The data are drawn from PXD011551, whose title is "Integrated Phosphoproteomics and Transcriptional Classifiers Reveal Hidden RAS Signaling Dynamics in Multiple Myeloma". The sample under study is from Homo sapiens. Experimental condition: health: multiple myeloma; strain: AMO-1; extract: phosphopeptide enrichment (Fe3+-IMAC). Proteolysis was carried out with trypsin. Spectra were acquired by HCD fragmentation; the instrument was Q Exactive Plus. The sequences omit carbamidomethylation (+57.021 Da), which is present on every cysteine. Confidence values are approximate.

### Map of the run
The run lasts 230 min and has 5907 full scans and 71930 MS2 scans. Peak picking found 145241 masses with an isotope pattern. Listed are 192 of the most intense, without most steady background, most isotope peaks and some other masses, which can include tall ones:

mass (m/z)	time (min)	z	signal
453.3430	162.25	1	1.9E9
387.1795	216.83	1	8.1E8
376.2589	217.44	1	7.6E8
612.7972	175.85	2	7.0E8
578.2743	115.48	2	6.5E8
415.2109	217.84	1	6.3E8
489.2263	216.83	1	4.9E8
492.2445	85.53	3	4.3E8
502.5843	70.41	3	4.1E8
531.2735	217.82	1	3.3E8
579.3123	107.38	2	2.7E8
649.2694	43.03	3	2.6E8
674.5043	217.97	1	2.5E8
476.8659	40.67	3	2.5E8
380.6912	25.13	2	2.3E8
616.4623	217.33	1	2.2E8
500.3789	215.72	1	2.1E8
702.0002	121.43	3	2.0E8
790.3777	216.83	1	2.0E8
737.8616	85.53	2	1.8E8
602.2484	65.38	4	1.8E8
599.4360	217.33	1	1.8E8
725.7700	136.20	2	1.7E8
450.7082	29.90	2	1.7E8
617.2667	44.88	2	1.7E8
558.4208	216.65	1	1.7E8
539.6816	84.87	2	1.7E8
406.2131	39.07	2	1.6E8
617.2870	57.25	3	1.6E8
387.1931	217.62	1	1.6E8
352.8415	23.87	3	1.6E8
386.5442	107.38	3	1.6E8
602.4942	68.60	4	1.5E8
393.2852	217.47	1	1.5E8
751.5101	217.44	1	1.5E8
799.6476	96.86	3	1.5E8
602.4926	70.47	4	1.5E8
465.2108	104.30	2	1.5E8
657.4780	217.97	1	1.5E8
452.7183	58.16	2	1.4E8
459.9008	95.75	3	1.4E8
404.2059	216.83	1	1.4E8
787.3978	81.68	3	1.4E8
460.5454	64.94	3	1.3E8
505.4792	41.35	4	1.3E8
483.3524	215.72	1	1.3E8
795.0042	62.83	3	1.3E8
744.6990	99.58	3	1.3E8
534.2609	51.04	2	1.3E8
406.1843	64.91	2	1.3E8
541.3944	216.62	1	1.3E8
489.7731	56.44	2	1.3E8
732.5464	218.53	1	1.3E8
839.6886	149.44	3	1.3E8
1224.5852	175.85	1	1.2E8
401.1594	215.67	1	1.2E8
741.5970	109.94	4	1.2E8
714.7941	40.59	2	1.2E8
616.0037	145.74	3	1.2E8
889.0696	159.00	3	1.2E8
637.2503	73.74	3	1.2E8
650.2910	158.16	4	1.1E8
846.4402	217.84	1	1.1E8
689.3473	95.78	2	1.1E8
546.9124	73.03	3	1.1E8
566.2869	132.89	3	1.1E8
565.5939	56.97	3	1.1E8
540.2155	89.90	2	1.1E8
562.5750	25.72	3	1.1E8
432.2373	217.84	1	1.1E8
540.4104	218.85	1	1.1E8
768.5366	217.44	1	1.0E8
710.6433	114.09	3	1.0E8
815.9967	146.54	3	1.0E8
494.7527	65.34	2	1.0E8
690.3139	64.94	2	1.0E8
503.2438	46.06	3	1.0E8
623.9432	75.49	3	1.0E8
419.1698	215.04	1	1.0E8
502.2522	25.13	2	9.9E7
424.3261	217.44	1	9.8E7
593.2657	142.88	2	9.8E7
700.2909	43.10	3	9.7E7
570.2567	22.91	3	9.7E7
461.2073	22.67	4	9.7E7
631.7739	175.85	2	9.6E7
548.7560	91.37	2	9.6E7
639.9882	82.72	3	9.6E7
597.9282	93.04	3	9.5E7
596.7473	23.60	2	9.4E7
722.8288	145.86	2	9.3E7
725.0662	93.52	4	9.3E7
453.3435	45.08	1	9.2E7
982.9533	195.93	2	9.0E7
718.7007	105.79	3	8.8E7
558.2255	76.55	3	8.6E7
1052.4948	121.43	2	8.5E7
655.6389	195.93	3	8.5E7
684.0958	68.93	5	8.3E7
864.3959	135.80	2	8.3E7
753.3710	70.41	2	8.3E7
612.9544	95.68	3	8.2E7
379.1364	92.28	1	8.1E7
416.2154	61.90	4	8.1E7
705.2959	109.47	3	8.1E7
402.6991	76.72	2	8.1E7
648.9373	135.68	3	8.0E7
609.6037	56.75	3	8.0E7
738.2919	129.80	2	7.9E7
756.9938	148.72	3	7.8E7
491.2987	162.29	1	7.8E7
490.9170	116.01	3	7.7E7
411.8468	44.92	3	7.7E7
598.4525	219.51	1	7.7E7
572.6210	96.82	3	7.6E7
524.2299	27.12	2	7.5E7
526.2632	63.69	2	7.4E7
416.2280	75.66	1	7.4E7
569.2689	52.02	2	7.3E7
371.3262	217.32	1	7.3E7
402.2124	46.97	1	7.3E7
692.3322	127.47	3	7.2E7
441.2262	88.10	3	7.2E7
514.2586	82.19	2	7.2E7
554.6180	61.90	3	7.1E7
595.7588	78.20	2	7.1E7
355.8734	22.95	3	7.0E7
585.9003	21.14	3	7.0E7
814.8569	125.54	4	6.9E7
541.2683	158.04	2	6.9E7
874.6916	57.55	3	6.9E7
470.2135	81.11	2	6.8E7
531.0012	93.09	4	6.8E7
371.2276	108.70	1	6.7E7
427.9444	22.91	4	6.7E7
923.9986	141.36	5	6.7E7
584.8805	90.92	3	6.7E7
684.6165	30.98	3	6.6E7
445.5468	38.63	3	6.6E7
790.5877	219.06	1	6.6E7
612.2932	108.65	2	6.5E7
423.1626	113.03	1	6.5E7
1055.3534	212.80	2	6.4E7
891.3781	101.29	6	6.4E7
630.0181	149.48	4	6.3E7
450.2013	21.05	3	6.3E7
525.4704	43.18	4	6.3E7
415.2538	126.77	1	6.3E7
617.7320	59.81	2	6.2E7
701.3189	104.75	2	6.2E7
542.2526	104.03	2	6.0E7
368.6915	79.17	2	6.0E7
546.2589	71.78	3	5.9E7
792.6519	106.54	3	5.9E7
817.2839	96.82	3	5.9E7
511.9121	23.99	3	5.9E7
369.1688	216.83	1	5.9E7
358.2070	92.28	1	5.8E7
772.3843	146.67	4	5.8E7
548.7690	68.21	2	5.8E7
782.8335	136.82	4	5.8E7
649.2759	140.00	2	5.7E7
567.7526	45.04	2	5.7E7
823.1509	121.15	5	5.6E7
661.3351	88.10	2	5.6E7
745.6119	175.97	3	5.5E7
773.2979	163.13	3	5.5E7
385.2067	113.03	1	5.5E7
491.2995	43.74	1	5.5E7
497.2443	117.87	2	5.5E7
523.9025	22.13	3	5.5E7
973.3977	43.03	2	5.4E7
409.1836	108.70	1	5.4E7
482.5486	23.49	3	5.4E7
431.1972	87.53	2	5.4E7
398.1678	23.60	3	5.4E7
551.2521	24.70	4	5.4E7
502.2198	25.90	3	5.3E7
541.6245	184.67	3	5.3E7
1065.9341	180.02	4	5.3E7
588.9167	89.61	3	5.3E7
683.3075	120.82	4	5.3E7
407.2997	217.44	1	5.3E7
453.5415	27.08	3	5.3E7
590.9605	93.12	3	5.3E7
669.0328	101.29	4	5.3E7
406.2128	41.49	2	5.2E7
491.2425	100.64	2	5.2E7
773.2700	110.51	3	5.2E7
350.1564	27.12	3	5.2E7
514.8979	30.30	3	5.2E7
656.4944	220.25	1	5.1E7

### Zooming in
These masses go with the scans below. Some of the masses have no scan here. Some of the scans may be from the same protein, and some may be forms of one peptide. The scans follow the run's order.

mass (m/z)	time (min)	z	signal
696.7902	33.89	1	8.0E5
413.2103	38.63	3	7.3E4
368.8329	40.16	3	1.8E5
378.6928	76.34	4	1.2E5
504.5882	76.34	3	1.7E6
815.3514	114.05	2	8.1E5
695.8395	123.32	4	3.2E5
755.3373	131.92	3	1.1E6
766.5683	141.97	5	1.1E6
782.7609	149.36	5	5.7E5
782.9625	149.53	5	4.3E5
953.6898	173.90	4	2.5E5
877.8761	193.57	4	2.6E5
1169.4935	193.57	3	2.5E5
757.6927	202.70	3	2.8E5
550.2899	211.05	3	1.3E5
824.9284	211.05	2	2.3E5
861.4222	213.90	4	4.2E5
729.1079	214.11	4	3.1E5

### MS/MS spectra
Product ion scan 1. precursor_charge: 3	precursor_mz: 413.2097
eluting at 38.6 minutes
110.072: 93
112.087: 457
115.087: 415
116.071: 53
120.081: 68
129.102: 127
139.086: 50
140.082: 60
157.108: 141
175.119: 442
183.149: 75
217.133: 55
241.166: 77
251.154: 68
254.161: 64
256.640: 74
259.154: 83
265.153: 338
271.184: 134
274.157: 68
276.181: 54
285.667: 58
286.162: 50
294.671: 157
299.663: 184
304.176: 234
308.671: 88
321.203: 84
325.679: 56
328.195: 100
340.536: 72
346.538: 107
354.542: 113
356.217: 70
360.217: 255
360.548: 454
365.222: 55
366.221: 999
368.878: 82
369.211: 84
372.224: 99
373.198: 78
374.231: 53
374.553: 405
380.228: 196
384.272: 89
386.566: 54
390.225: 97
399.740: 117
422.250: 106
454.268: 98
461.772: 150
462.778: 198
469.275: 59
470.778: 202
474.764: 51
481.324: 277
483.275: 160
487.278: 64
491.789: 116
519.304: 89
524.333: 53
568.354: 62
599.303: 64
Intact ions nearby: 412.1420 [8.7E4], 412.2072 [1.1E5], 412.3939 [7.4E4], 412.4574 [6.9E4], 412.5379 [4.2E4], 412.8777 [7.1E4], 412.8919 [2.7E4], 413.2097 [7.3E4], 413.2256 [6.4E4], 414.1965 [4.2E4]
Peptide candidates: no confident match

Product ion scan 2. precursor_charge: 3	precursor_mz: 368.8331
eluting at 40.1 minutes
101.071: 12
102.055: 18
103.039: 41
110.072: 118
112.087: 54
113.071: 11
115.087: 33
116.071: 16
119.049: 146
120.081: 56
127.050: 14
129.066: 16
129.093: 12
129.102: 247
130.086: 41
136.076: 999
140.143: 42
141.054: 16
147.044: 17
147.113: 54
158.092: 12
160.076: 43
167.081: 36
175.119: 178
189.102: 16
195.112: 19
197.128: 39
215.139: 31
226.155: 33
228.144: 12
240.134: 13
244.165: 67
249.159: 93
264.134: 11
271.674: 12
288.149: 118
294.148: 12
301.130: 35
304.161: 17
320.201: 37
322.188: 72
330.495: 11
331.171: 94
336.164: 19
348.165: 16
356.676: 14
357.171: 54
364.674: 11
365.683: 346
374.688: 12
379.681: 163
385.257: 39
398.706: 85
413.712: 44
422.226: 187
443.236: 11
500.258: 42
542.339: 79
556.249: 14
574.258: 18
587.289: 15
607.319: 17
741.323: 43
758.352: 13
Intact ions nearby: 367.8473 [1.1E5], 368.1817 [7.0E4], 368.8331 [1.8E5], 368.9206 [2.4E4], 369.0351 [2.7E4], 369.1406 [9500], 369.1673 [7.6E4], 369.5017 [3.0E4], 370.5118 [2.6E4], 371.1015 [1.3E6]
Peptide candidates:
  YLS(ph)GSGRER - weak
From: Brefeldin A-inhibited guanine nucleotide-exchange protein 2 (ARFGEF2, Q9Y6D5), if the peptide is right
Ion assignments:
102.055  E immonium
112.087  R-NH3 immonium
136.076  Y immonium
158.092  y1-NH3
175.119  y1
249.159  a2
294.148  y5-NH3++
304.161  y2
331.171  y6++
365.683  y7-H3PO4++
422.226  y8-H3PO4++
443.236  y3-NH3
500.258  y4-NH3
587.289  y5-NH3

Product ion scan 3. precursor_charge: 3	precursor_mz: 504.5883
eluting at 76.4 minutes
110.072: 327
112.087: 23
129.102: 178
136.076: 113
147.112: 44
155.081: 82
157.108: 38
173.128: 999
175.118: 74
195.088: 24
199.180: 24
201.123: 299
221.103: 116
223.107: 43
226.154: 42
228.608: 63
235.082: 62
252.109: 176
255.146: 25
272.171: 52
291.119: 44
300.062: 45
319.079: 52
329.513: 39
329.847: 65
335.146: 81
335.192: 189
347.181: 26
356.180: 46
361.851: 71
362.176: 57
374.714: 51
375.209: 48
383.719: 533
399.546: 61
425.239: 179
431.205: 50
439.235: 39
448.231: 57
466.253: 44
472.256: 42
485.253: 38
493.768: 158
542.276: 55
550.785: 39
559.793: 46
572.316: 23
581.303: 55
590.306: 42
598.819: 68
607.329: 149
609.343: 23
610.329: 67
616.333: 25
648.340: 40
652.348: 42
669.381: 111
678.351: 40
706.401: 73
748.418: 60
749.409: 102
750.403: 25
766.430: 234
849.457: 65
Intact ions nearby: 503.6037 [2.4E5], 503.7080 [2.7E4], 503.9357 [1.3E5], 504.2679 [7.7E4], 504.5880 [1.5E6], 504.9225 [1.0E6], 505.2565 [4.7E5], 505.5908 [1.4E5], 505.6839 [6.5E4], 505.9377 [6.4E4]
Peptide candidates:
  SLLNHT(ph)PPSGRPR - very strong
From: Serine/threonine-protein kinase tousled-like 1 (TLK1, Q9UKI8)
Ion assignments:
110.072  H immonium
112.087  R-NH3 immonium
157.108  y1-H2O
173.128  a2
175.118  y1
201.123  b2
252.109  internal-NH
255.146  y2-NH3
272.171  y2
319.079  internal-HT(ph)
335.192  y6++
374.714  y7-H2O++
375.209  y7-NH3++
383.719  y7++
425.239  y8-H3PO4++
493.768  y9-H3PO4++
550.785  y10-H3PO4++
607.329  y11-H3PO4++
648.340  b6-H3PO4
652.348  y6-NH3
669.381  y6
748.418  y7-H2O
749.409  y7-NH3
766.430  y7

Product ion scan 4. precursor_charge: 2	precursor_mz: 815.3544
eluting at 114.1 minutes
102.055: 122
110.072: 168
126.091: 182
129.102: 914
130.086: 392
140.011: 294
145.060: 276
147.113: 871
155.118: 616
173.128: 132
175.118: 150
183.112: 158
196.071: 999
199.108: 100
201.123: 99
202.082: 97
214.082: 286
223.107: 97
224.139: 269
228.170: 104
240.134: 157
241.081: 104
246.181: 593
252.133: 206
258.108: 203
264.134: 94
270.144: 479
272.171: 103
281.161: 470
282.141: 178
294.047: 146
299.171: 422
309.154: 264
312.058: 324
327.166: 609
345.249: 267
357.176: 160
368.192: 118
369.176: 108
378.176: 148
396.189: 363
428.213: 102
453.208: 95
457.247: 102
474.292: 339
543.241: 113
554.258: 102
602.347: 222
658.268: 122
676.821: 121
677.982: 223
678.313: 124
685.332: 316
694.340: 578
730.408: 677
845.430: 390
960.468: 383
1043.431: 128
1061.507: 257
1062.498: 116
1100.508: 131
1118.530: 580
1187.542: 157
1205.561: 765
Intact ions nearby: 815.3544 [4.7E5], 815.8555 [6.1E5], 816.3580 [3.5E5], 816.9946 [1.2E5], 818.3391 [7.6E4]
Peptide candidates:
  GSS(ph)LSGTDDGAQEVVK - very strong
From: Brefeldin A-inhibited guanine nucleotide-exchange protein 2 (ARFGEF2, Q9Y6D5)
Ion assignments:
102.055  E immonium
129.102  y1-H2O
130.086  y1-NH3
145.060  b2
147.113  y1
173.128  internal-LS-CO
183.112  internal-LS-H2O
201.123  internal-LS
214.082  b3-H3PO4
228.170  y2-H2O
246.181  y2
258.108  internal-QE
294.047  b3-H2O
312.058  b3
327.166  b4-H3PO4
345.249  y3
357.176  internal-QEV
428.213  internal-AQEV
474.292  y4
602.347  y5
694.340  y14-H3PO4++
730.408  y7
845.430  y8
960.468  y9
1061.507  y10
1118.530  y11
1187.542  y12-H2O
1205.561  y12

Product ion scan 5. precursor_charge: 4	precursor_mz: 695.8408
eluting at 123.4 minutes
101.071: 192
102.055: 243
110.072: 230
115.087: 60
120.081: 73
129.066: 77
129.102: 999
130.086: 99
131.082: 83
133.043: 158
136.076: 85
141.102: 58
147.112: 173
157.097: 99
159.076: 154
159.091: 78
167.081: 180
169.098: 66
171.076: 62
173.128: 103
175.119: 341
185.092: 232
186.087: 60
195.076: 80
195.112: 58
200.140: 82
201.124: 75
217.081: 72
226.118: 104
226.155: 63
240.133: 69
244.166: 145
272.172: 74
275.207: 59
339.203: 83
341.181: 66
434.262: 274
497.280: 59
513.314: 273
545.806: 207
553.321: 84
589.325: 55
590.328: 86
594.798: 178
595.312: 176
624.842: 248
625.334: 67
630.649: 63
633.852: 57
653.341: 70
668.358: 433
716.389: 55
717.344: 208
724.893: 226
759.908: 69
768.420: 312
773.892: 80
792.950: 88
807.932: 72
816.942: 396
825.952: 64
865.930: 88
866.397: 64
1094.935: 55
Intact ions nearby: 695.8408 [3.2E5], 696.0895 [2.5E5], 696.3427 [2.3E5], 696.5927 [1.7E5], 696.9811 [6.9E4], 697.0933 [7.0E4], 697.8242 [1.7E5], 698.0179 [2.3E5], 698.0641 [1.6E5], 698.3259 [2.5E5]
Peptide candidates:
  TGLKTSQCSSPSLSASPGS(ph)PTRPQIR - very strong
From: Zinc finger E-box-binding homeobox 1 (ZEB1, P37275)
Ion assignments:
101.071  Q immonium
131.082  a2
133.043  C(cam) immonium
157.097  internal-SP-CO
159.076  b2
167.081  internal-SP-H2O
173.128  internal-SL-CO
175.119  y1
185.092  internal-SP
201.124  internal-SL
226.118  internal-PQ
244.166  a3
339.203  internal-PQI
434.262  y7++
497.280  y9-H3PO4++
513.314  y4
545.806  y10-H3PO4++
589.325  y11-H3PO4++
594.798  y10++
624.842  y12-H3PO4++
668.358  y13-H3PO4++
716.389  b7
717.344  y13++
768.420  y15-H3PO4++
773.892  y14++
816.942  y16-H3PO4++
865.930  y16++

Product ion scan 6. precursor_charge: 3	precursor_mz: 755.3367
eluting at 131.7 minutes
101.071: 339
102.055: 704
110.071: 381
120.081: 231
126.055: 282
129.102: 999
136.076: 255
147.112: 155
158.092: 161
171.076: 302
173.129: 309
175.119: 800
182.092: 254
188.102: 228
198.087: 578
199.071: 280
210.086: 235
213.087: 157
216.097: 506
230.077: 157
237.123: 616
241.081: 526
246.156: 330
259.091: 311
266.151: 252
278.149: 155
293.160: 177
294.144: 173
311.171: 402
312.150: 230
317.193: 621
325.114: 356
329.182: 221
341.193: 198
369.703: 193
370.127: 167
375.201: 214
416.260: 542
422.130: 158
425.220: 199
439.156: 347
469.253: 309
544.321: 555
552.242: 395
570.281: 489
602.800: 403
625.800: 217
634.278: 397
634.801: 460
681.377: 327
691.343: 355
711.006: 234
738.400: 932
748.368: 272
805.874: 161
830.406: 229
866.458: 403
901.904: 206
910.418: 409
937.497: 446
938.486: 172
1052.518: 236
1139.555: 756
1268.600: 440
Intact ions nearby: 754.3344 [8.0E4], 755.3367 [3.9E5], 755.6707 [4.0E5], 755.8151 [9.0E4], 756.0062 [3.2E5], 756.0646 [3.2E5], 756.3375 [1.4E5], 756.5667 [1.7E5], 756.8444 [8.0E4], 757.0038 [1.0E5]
Peptide candidates:
  QSLSS(ph)ADNLESDAQGHQVAAR - moderate
  QSLS(ph)SADNLESDAQGHQVAAR - very weak
The doubt is over which residue is modified.
From: Brefeldin A-inhibited guanine nucleotide-exchange protein 2 (ARFGEF2, Q9Y6D5)
Ion assignments, assuming the first:
101.071  a1
102.055  E immonium
110.071  H immonium
158.092  y1-NH3
175.119  y1
188.102  a2
198.087  b2-H2O
199.071  b2-NH3
216.097  b2
230.077  internal-DN
246.156  y2
311.171  b3-H2O
312.150  b3-NH3
317.193  y3
329.182  b3
341.193  y6++
369.703  y7++
416.260  y4
425.220  y8-NH3++
439.156  internal-LSS(ph)A
469.253  y9++
544.321  y5
570.281  y11++
625.800  y12-H2O++
634.801  y12++
681.377  y6
691.343  y13++
738.400  y7
748.368  y14++
805.874  y15++
866.458  y8
937.497  y9
1052.518  y10
1139.555  y11
1268.600  y12

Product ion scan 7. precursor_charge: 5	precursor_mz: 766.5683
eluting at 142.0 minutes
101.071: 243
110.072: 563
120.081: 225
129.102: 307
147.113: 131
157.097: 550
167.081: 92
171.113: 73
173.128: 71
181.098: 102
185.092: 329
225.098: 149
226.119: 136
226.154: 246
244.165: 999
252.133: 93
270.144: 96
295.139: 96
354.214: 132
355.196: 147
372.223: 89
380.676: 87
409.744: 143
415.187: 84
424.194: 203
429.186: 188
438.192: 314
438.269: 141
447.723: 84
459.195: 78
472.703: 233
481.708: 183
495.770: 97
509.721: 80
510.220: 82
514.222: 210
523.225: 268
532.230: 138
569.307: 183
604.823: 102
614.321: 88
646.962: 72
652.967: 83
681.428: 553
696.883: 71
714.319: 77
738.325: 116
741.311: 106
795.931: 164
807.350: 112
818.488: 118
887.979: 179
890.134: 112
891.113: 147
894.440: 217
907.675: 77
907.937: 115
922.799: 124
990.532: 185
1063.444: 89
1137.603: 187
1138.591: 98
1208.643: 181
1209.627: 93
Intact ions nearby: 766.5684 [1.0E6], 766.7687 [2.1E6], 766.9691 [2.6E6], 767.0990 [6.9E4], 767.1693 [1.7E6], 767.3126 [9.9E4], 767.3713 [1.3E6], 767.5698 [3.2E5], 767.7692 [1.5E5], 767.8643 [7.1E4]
Peptide candidates:
  SPQNSHSHSTPSSSVRPNS(ph)PSPTALAFGDHPIVQPK - weak
  SPQNSHSHSTPSS(ph)SVRPNSPSPTALAFGDHPIVQPK - very weak
  SPQNSHSHSTPS(ph)SSVRPNSPSPTALAFGDHPIVQPK - very weak
  SPQNSHSHSTPSSS(ph)VRPNSPSPTALAFGDHPIVQPK - very weak
The doubt is over which residue is modified.
From: Serine/threonine-protein kinase tousled-like 1 (TLK1, Q9UKI8), if the peptide is right
Ion assignments, assuming the first:
101.071  Q immonium
110.072  H immonium
120.081  F immonium
129.102  y1-H2O
147.113  y1
157.097  a2
167.081  b2-H2O
185.092  b2
225.098  internal-SH
226.119  internal-PQ
226.154  y2-H2O
244.165  y2
252.133  internal-PTA-H2O
270.144  internal-PTA
295.139  b3-H2O
354.214  y3-H2O
355.196  y3-NH3
372.223  y3
409.744  y7++
429.186  b8-H2O++
438.192  b8++
438.269  internal-PIVQ
472.703  b9-H2O++
481.708  b9++
495.770  y9++
514.222  b5
523.225  b10-H2O++
532.230  b10++
569.307  y10++
604.823  y11++
614.321  internal-PSSSVR
681.428  y6
696.883  y13++
738.325  b7
795.931  y15++
818.488  y7
887.979  y17++
922.799  y26+++
990.532  y9
1063.444  b10
1137.603  y10
1208.643  y11

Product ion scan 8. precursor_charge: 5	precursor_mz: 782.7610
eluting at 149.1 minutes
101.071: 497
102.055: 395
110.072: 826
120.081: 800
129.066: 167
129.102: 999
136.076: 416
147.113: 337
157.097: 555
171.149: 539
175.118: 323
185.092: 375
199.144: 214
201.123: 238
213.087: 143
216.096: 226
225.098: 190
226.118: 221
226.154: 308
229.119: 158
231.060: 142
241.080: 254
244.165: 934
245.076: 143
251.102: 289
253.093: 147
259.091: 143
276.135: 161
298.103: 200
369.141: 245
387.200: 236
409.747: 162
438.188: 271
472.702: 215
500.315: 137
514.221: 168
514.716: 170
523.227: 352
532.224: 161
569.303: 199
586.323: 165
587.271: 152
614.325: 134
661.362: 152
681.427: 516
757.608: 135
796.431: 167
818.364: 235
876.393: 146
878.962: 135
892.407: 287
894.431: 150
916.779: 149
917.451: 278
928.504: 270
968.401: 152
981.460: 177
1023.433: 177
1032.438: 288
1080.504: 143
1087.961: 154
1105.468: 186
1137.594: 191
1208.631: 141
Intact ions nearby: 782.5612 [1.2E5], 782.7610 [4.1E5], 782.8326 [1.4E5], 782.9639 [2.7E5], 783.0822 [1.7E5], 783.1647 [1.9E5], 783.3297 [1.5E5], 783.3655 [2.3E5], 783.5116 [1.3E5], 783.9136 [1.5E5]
Peptide candidates:
  SPQNSHSHS(ph)TPSSSVRPNSPS(ph)PTALAFGDHPIVQPK picked at isotope +1 - very weak
  SPQNSHSHST(ph)PSSSVRPNSPS(ph)PTALAFGDHPIVQPK picked at isotope +1 - very weak
  SPQNSHSHSTPSSSVRPNS(ph)PS(ph)PTALAFGDHPIVQPK picked at isotope +1 - very weak
The doubt is over which residue is modified.
From: Serine/threonine-protein kinase tousled-like 1 (TLK1, Q9UKI8), if the peptide is right
Ion assignments, assuming the first:
101.071  Q immonium
110.072  H immonium
120.081  F immonium
129.102  y1-H2O
147.113  y1
157.097  a2
185.092  b2
226.154  y2-H2O
244.165  y2
276.135  internal-AFG
409.747  y7++
438.188  b8++
472.702  b9-H3PO4++
514.221  b5
523.227  b10-H3PO4++
569.303  y10++
614.325  internal-PSSSVR
661.362  y12++
681.427  y6
878.962  y17-H3PO4++
1137.594  y10
1208.631  y11

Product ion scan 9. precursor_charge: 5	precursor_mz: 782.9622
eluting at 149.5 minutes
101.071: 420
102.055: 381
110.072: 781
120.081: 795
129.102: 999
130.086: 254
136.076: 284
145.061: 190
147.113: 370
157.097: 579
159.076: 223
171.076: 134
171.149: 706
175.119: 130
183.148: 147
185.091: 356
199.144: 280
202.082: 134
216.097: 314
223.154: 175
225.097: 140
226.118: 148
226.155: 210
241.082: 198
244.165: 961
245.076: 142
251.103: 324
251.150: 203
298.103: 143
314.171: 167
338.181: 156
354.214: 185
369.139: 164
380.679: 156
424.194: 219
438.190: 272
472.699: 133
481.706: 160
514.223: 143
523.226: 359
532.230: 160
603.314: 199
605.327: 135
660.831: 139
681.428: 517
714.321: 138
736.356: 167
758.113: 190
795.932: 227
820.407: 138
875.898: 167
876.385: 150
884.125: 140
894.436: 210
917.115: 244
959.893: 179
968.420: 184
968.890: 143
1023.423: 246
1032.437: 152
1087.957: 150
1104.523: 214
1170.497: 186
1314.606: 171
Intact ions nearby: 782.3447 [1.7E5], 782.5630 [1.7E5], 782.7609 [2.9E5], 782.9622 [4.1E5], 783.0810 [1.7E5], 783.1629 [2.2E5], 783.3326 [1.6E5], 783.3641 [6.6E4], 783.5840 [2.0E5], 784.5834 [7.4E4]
Peptide candidates:
  SPQNSHSHST(ph)PSSSVRPNSPS(ph)PTALAFGDHPIVQPK picked at isotope +2 - very weak
  SPQNSHSHST(ph)PSSSVRPNS(ph)PSPTALAFGDHPIVQPK picked at isotope +2 - very weak
  SPQNSHSHSTPSSSVRPNS(ph)PS(ph)PTALAFGDHPIVQPK picked at isotope +2 - very weak
  SPQNSHSHS(ph)TPSSSVRPNSPS(ph)PTALAFGDHPIVQPK picked at isotope +2 - very weak
The doubt is over which residue is modified.
From: Serine/threonine-protein kinase tousled-like 1 (TLK1, Q9UKI8), if the peptide is right
Ion assignments, assuming the first:
101.071  Q immonium
110.072  H immonium
120.081  F immonium
129.102  y1-H2O
130.086  y1-NH3
147.113  y1
157.097  a2
185.091  b2
226.155  y2-H2O
244.165  y2
354.214  y3-H2O
438.190  b8++
472.699  b9-H2O++
481.706  b9++
514.223  b5
523.226  b10-H3PO4++
681.428  y6
795.932  y15++

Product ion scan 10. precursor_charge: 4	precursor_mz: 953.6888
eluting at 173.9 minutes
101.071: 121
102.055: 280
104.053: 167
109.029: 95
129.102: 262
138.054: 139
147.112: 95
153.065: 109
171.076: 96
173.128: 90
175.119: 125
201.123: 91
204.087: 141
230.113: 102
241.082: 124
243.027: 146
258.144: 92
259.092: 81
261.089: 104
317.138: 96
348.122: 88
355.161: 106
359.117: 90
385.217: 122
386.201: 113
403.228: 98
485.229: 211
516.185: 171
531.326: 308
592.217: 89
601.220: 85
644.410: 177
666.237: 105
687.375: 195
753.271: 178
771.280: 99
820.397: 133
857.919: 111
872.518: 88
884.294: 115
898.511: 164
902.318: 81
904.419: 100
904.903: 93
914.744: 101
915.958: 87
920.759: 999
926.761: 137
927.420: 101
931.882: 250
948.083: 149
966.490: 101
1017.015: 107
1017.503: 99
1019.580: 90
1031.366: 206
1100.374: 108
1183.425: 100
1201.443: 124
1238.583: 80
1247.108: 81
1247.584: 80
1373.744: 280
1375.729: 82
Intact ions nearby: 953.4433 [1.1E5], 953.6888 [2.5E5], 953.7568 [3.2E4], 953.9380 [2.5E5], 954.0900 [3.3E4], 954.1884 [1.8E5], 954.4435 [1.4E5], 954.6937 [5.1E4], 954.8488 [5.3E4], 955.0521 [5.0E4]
Peptide candidates:
  RCS(ph)VTSMESTVSSGTQTTVQDDPEQFEVIKQQK picked at isotope +1 - very strong
From: Brefeldin A-inhibited guanine nucleotide-exchange protein 2 (ARFGEF2, Q9Y6D5)
Ion assignments:
101.071  Q immonium
102.055  E immonium
104.053  M immonium
129.102  y1-H2O
147.112  y1
173.128  internal-VT-CO
201.123  internal-VT
230.113  internal-TQ
258.144  y2-NH3
261.089  internal-ME
317.138  b2
348.122  internal-SME
355.161  internal-PEQ
359.117  internal-QDD
385.217  y3-H2O
386.201  y3-NH3
403.228  y3
485.229  b4-H3PO4
516.185  b8++
531.326  y4
601.220  b10-H2O++
644.410  y5
666.237  b5-H2O
687.375  y11++
753.271  b6-H2O
771.280  b6
857.919  y14-NH3++
872.518  y7
902.318  b7
915.958  y15++
931.882  b17-NH3++
966.490  y16++
1017.015  y17++
1019.580  y8
1031.366  b8
1100.374  b9-H2O
1201.443  b10-H2O
1238.583  y22-NH3++
1247.108  y22++
1373.744  y11

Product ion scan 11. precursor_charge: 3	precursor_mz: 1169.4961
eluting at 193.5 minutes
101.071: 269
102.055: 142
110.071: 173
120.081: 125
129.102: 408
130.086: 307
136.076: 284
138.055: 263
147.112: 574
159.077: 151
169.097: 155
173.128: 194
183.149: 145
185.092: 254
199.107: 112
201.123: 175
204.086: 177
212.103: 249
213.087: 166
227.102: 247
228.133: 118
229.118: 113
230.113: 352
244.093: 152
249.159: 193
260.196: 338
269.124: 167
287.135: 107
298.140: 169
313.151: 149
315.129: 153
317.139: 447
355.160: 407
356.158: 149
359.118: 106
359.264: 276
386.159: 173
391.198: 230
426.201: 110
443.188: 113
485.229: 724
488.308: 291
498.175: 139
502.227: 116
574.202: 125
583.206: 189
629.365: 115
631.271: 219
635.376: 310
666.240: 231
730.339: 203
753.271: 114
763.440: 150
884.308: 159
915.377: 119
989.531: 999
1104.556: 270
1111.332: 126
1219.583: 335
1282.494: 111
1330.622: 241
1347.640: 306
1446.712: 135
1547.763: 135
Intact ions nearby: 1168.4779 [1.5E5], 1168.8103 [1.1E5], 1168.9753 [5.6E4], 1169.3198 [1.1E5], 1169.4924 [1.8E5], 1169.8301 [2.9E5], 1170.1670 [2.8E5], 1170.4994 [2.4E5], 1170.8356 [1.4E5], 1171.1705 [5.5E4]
Peptide candidates:
  RCS(ph)VT(ph)SMESTVSSGTQTTVQDDPEQFEVIK - weak
  RCS(ph)VTS(ph)MESTVSSGTQTTVQDDPEQFEVIK - weak
The doubt is over which residue is modified.
From: Brefeldin A-inhibited guanine nucleotide-exchange protein 2 (ARFGEF2, Q9Y6D5)
Ion assignments, assuming the first:
101.071  Q immonium
102.055  E immonium
120.081  F immonium
129.102  y1-H2O
130.086  y1-NH3
147.112  y1
159.077  internal-GT
173.128  internal-TV-CO
185.092  internal-DP-CO
199.107  internal-PE-CO
201.123  internal-TV
212.103  internal-TQ-H2O
213.087  internal-DP
227.102  internal-PE
228.133  internal-VQ
229.118  internal-EV
230.113  internal-TQ
244.093  internal-QD
260.196  y2
269.124  internal-GTQ-H2O
287.135  internal-GTQ
317.139  b2
355.160  internal-PEQ
359.118  internal-QDD
359.264  y3
386.159  b3-H3PO4
485.229  b4-H3PO4
488.308  y4
502.227  internal-PEQF
583.206  b4
631.271  internal-PEQFE
635.376  y5
666.240  b5-H3PO4
730.339  internal-PEQFEV
753.271  b6-H3PO4
763.440  y6
884.308  b7-H3PO4
989.531  y8
1104.556  y9
1111.332  b8
1219.583  y10
1330.622  y11-NH3
1347.640  y11
1446.712  y12
1547.763  y13

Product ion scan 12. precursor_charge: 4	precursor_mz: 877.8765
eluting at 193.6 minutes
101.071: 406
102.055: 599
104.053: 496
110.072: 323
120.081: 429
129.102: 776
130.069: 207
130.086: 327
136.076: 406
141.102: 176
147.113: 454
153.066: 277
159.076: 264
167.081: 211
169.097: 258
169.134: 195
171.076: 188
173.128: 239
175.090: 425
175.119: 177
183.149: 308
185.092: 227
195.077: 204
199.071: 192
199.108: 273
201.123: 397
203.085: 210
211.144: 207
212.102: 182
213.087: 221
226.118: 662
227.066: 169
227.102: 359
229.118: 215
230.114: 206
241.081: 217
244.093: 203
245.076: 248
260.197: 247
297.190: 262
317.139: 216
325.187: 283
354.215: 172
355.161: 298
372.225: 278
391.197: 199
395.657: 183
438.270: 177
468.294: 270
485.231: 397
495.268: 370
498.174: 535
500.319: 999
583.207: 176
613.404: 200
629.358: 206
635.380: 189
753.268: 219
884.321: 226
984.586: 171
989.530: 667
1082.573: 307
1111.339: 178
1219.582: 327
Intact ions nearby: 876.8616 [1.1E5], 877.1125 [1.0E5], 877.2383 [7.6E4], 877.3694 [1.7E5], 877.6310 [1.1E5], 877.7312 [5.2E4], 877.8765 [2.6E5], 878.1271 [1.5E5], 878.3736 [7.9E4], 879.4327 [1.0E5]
Peptide candidates:
  RCS(ph)VTS(ph)MESTVSSGTQTTVQDDPEQFEVIK picked at isotope +2 - weak
  RCS(ph)VT(ph)SMESTVSSGTQTTVQDDPEQFEVIK picked at isotope +2 - very weak
The doubt is over which residue is modified.
From: Brefeldin A-inhibited guanine nucleotide-exchange protein 2 (ARFGEF2, Q9Y6D5)
Ion assignments, assuming the first:
101.071  Q immonium
102.055  E immonium
104.053  M immonium
120.081  F immonium
129.102  y1-H2O
130.086  y1-NH3
147.113  y1
260.197  y2
317.139  b2
355.161  internal-PEQ
485.231  b4-H3PO4
495.268  y8++
583.207  b4
635.380  y5
753.268  b6-H3PO4
884.321  b7-H3PO4
989.530  y8
1111.339  b8
1219.582  y10

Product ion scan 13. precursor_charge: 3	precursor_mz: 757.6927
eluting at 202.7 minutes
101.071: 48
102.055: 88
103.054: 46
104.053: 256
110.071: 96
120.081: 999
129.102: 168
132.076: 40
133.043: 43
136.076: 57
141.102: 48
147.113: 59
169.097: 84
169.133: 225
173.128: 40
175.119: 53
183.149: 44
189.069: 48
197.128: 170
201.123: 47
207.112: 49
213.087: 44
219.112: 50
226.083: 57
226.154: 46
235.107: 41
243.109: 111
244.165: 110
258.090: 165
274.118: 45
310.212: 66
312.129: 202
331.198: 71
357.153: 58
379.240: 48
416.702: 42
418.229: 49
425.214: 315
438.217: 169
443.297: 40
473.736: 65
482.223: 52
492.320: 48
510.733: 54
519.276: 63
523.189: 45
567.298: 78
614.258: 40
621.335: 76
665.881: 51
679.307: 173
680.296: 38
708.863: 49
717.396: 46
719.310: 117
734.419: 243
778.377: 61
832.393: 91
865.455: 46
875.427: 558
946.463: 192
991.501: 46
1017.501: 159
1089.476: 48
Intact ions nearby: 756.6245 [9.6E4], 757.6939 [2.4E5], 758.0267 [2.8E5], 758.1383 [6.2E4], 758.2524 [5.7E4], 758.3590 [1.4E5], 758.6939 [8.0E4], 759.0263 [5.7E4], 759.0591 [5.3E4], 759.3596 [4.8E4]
Peptide candidates:
  NQS(ph)LPVIMGSFAAPVCTSSPK - very strong
From: Trafficking kinesin-binding protein 2 (TRAK2, O60296)
Ion assignments:
101.071  Q immonium
104.053  M immonium
120.081  F immonium
129.102  y1-H2O
133.043  C(cam) immonium
141.102  internal-AP-CO
147.113  y1
169.097  internal-AP
169.133  internal-PV-CO
189.069  internal-MG
197.128  internal-PV
207.112  internal-SF-CO
219.112  internal-FA
226.083  b2-NH3
226.154  y2-H2O
235.107  internal-SF
243.109  b2
244.165  y2
310.212  internal-LPV
312.129  b3-H3PO4
331.198  y3
418.229  y4
425.214  b4-H3PO4
438.217  y8++
473.736  y9++
519.276  y5
523.189  b4
621.335  b6-H3PO4
679.307  y6
719.310  b6
734.419  b7-H3PO4
778.377  y7
832.393  b7
865.455  b8-H3PO4
875.427  y8
946.463  y9
1017.501  y10
1089.476  b10-H2O

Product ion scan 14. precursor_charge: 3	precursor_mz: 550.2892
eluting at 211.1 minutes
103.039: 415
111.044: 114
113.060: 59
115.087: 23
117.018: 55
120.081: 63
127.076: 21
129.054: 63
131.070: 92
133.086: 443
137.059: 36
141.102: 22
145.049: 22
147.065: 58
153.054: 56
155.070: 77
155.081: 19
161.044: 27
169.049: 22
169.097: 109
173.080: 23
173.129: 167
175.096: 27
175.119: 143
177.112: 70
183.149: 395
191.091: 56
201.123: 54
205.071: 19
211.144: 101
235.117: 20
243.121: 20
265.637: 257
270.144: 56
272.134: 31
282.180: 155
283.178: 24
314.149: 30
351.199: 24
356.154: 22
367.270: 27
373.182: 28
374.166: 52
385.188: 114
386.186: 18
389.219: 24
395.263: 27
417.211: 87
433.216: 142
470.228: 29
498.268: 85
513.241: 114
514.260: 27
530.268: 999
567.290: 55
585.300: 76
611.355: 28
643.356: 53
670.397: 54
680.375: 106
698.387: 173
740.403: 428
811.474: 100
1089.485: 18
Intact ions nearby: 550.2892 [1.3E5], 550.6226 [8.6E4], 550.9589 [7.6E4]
Peptide candidates:
  SIS(ph)FPALLPIPGSNR - strong
From: Trafficking kinesin-binding protein 2 (TRAK2, O60296)
Ion assignments:
120.081  F immonium
141.102  internal-PA-CO
155.081  internal-PG
169.097  internal-PA
173.129  a2
175.119  y1
183.149  internal-LP-CO
201.123  b2
211.144  internal-LP
265.637  y5++
270.144  b3-H3PO4
272.134  y2-NH3
282.180  internal-PAL
356.154  internal-PGSN
395.263  internal-PALL
417.211  b4-H3PO4
433.216  y4
513.241  y5-NH3
514.260  b5-H3PO4
530.268  y5
585.300  b6-H3PO4
643.356  y6
698.387  b7-H3PO4
740.403  y7
811.474  b8-H3PO4

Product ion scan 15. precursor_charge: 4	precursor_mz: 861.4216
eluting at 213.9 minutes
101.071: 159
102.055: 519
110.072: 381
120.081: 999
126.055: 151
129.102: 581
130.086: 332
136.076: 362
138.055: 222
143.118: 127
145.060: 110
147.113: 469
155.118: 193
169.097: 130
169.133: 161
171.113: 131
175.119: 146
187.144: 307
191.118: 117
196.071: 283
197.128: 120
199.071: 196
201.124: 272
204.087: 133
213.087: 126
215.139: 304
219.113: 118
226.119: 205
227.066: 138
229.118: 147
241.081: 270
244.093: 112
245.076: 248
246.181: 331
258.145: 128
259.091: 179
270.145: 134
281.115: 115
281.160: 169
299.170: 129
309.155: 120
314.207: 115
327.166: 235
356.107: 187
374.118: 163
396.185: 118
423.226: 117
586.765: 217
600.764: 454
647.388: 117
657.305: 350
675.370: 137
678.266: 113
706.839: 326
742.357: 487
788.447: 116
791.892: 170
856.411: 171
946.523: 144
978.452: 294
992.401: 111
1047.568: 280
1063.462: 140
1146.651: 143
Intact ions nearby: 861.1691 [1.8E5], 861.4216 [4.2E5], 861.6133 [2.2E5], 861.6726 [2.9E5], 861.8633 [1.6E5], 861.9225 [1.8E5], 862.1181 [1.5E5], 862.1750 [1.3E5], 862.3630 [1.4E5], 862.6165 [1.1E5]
Peptide candidates:
  GSS(ph)LSGTDDGAQEVVKDILEDVVTSAIKEAAEK picked at isotope +1 - weak
  GSSLS(ph)GTDDGAQEVVKDILEDVVTSAIKEAAEK picked at isotope +1 - very weak
  GSSLSGT(ph)DDGAQEVVKDILEDVVTSAIKEAAEK picked at isotope +1 - very weak
  GS(ph)SLSGTDDGAQEVVKDILEDVVTSAIKEAAEK picked at isotope +1 - very weak
The doubt is over which residue is modified.
From: Brefeldin A-inhibited guanine nucleotide-exchange protein 2 (ARFGEF2, Q9Y6D5)
Ion assignments, assuming the first:
101.071  Q immonium
102.055  E immonium
129.102  y1-H2O
130.086  y1-NH3
145.060  b2
147.113  y1
258.145  y2-H2O
327.166  b4-H3PO4
675.370  y6
788.447  y7
946.523  y9
1047.568  y10
1146.651  y11

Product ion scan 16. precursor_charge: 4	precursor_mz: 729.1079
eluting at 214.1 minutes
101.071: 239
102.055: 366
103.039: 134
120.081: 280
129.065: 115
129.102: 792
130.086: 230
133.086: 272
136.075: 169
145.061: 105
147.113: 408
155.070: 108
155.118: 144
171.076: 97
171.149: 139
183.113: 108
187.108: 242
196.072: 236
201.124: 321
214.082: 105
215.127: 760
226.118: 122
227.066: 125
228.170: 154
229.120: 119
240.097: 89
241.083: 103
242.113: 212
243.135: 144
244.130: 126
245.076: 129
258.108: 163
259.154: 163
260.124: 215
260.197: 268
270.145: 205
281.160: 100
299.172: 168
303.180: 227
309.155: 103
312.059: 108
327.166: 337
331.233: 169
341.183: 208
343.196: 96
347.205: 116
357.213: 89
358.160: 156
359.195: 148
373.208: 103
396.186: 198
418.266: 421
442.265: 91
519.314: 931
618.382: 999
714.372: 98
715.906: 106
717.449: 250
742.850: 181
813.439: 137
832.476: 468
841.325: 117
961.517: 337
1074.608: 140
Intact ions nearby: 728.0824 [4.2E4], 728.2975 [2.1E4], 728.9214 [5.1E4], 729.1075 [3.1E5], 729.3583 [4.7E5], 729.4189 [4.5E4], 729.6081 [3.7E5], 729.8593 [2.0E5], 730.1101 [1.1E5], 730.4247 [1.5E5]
Against scan 4, this peptide measures about 1283.71 Da heavier. Shared peaks include that scan's b2, b3 and y1.
Peptide candidates:
  GSS(ph)LSGTDDGAQEVVKDILEDVVTSAIK - moderate
  GS(ph)SLSGTDDGAQEVVKDILEDVVTSAIK - very weak
  GSSLS(ph)GTDDGAQEVVKDILEDVVTSAIK - very weak
The doubt is over which residue is modified.
From: Brefeldin A-inhibited guanine nucleotide-exchange protein 2 (ARFGEF2, Q9Y6D5)
Ion assignments, assuming the first:
101.071  Q immonium
102.055  E immonium
129.102  y1-H2O
130.086  y1-NH3
145.061  b2
147.113  y1
201.124  y4-NH3++
214.082  b3-H3PO4
242.113  internal-TSA-H2O
260.124  internal-TSA
260.197  y2
312.059  b3
327.166  b4-H3PO4
331.233  y3
343.196  internal-VKD
357.213  internal-KDI
358.160  internal-LED
359.195  internal-LSGT
373.208  internal-TSAI
418.266  y4
442.265  internal-VVKD
519.314  y5
618.382  y6
715.906  y13++
717.449  y7
832.476  y8
961.517  y9
1074.608  y10

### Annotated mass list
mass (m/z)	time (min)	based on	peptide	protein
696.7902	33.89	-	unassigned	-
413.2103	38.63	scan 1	unassigned	-
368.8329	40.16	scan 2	YLS(ph)GSGRER (only a guess)	ARFGEF2, if the peptide is right
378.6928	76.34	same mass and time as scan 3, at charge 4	SLLNHT(ph)PPSGRPR	TLK1
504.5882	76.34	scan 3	SLLNHT(ph)PPSGRPR	TLK1
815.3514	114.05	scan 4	GSS(ph)LSGTDDGAQEVVK	ARFGEF2
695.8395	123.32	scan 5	TGLKTSQCSSPSLSASPGS(ph)PTRPQIR	ZEB1
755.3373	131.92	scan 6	QSLSS(ph)ADNLESDAQGHQVAAR (site uncertain)	ARFGEF2
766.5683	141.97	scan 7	SPQNSHSHSTPSSSVRPNS(ph)PSPTALAFGDHPIVQPK (only a guess)	TLK1, if the peptide is right
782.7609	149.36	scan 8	SPQNSHSHS(ph)TPSSSVRPNSPS(ph)PTALAFGDHPIVQPK picked at isotope +1 (only a guess)	TLK1, if the peptide is right
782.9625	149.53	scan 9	SPQNSHSHST(ph)PSSSVRPNSPS(ph)PTALAFGDHPIVQPK picked at isotope +2 (only a guess)	TLK1, if the peptide is right
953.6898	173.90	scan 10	RCS(ph)VTSMESTVSSGTQTTVQDDPEQFEVIKQQK picked at isotope +1	ARFGEF2
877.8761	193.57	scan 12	RCS(ph)VTS(ph)MESTVSSGTQTTVQDDPEQFEVIK picked at isotope +2 (site uncertain)	ARFGEF2
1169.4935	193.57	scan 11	RCS(ph)VT(ph)SMESTVSSGTQTTVQDDPEQFEVIK (site uncertain)	ARFGEF2
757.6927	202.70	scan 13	NQS(ph)LPVIMGSFAAPVCTSSPK	TRAK2
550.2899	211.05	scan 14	SIS(ph)FPALLPIPGSNR	TRAK2
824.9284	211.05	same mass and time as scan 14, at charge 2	SIS(ph)FPALLPIPGSNR	TRAK2
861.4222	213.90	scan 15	GSS(ph)LSGTDDGAQEVVKDILEDVVTSAIKEAAEK picked at isotope +1 (site uncertain)	ARFGEF2
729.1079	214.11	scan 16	GSS(ph)LSGTDDGAQEVVKDILEDVVTSAIK (site uncertain)	ARFGEF2

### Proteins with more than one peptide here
- Scans 4, 6, 10, 11, 12, 15 and 16: 6 peptides of Brefeldin A-inhibited guanine nucleotide-exchange protein 2 (ARFGEF2, Q9Y6D5). These scans cover residues 275-307, 345-365 and 612-644 of its 1785 residues. Scan 2 may belong here too.
- Scans 13 and 14: 2 peptides of Trafficking kinesin-binding protein 2 (TRAK2, O60296). These scans cover residues 418-432 and 887-907 of its 914 residues.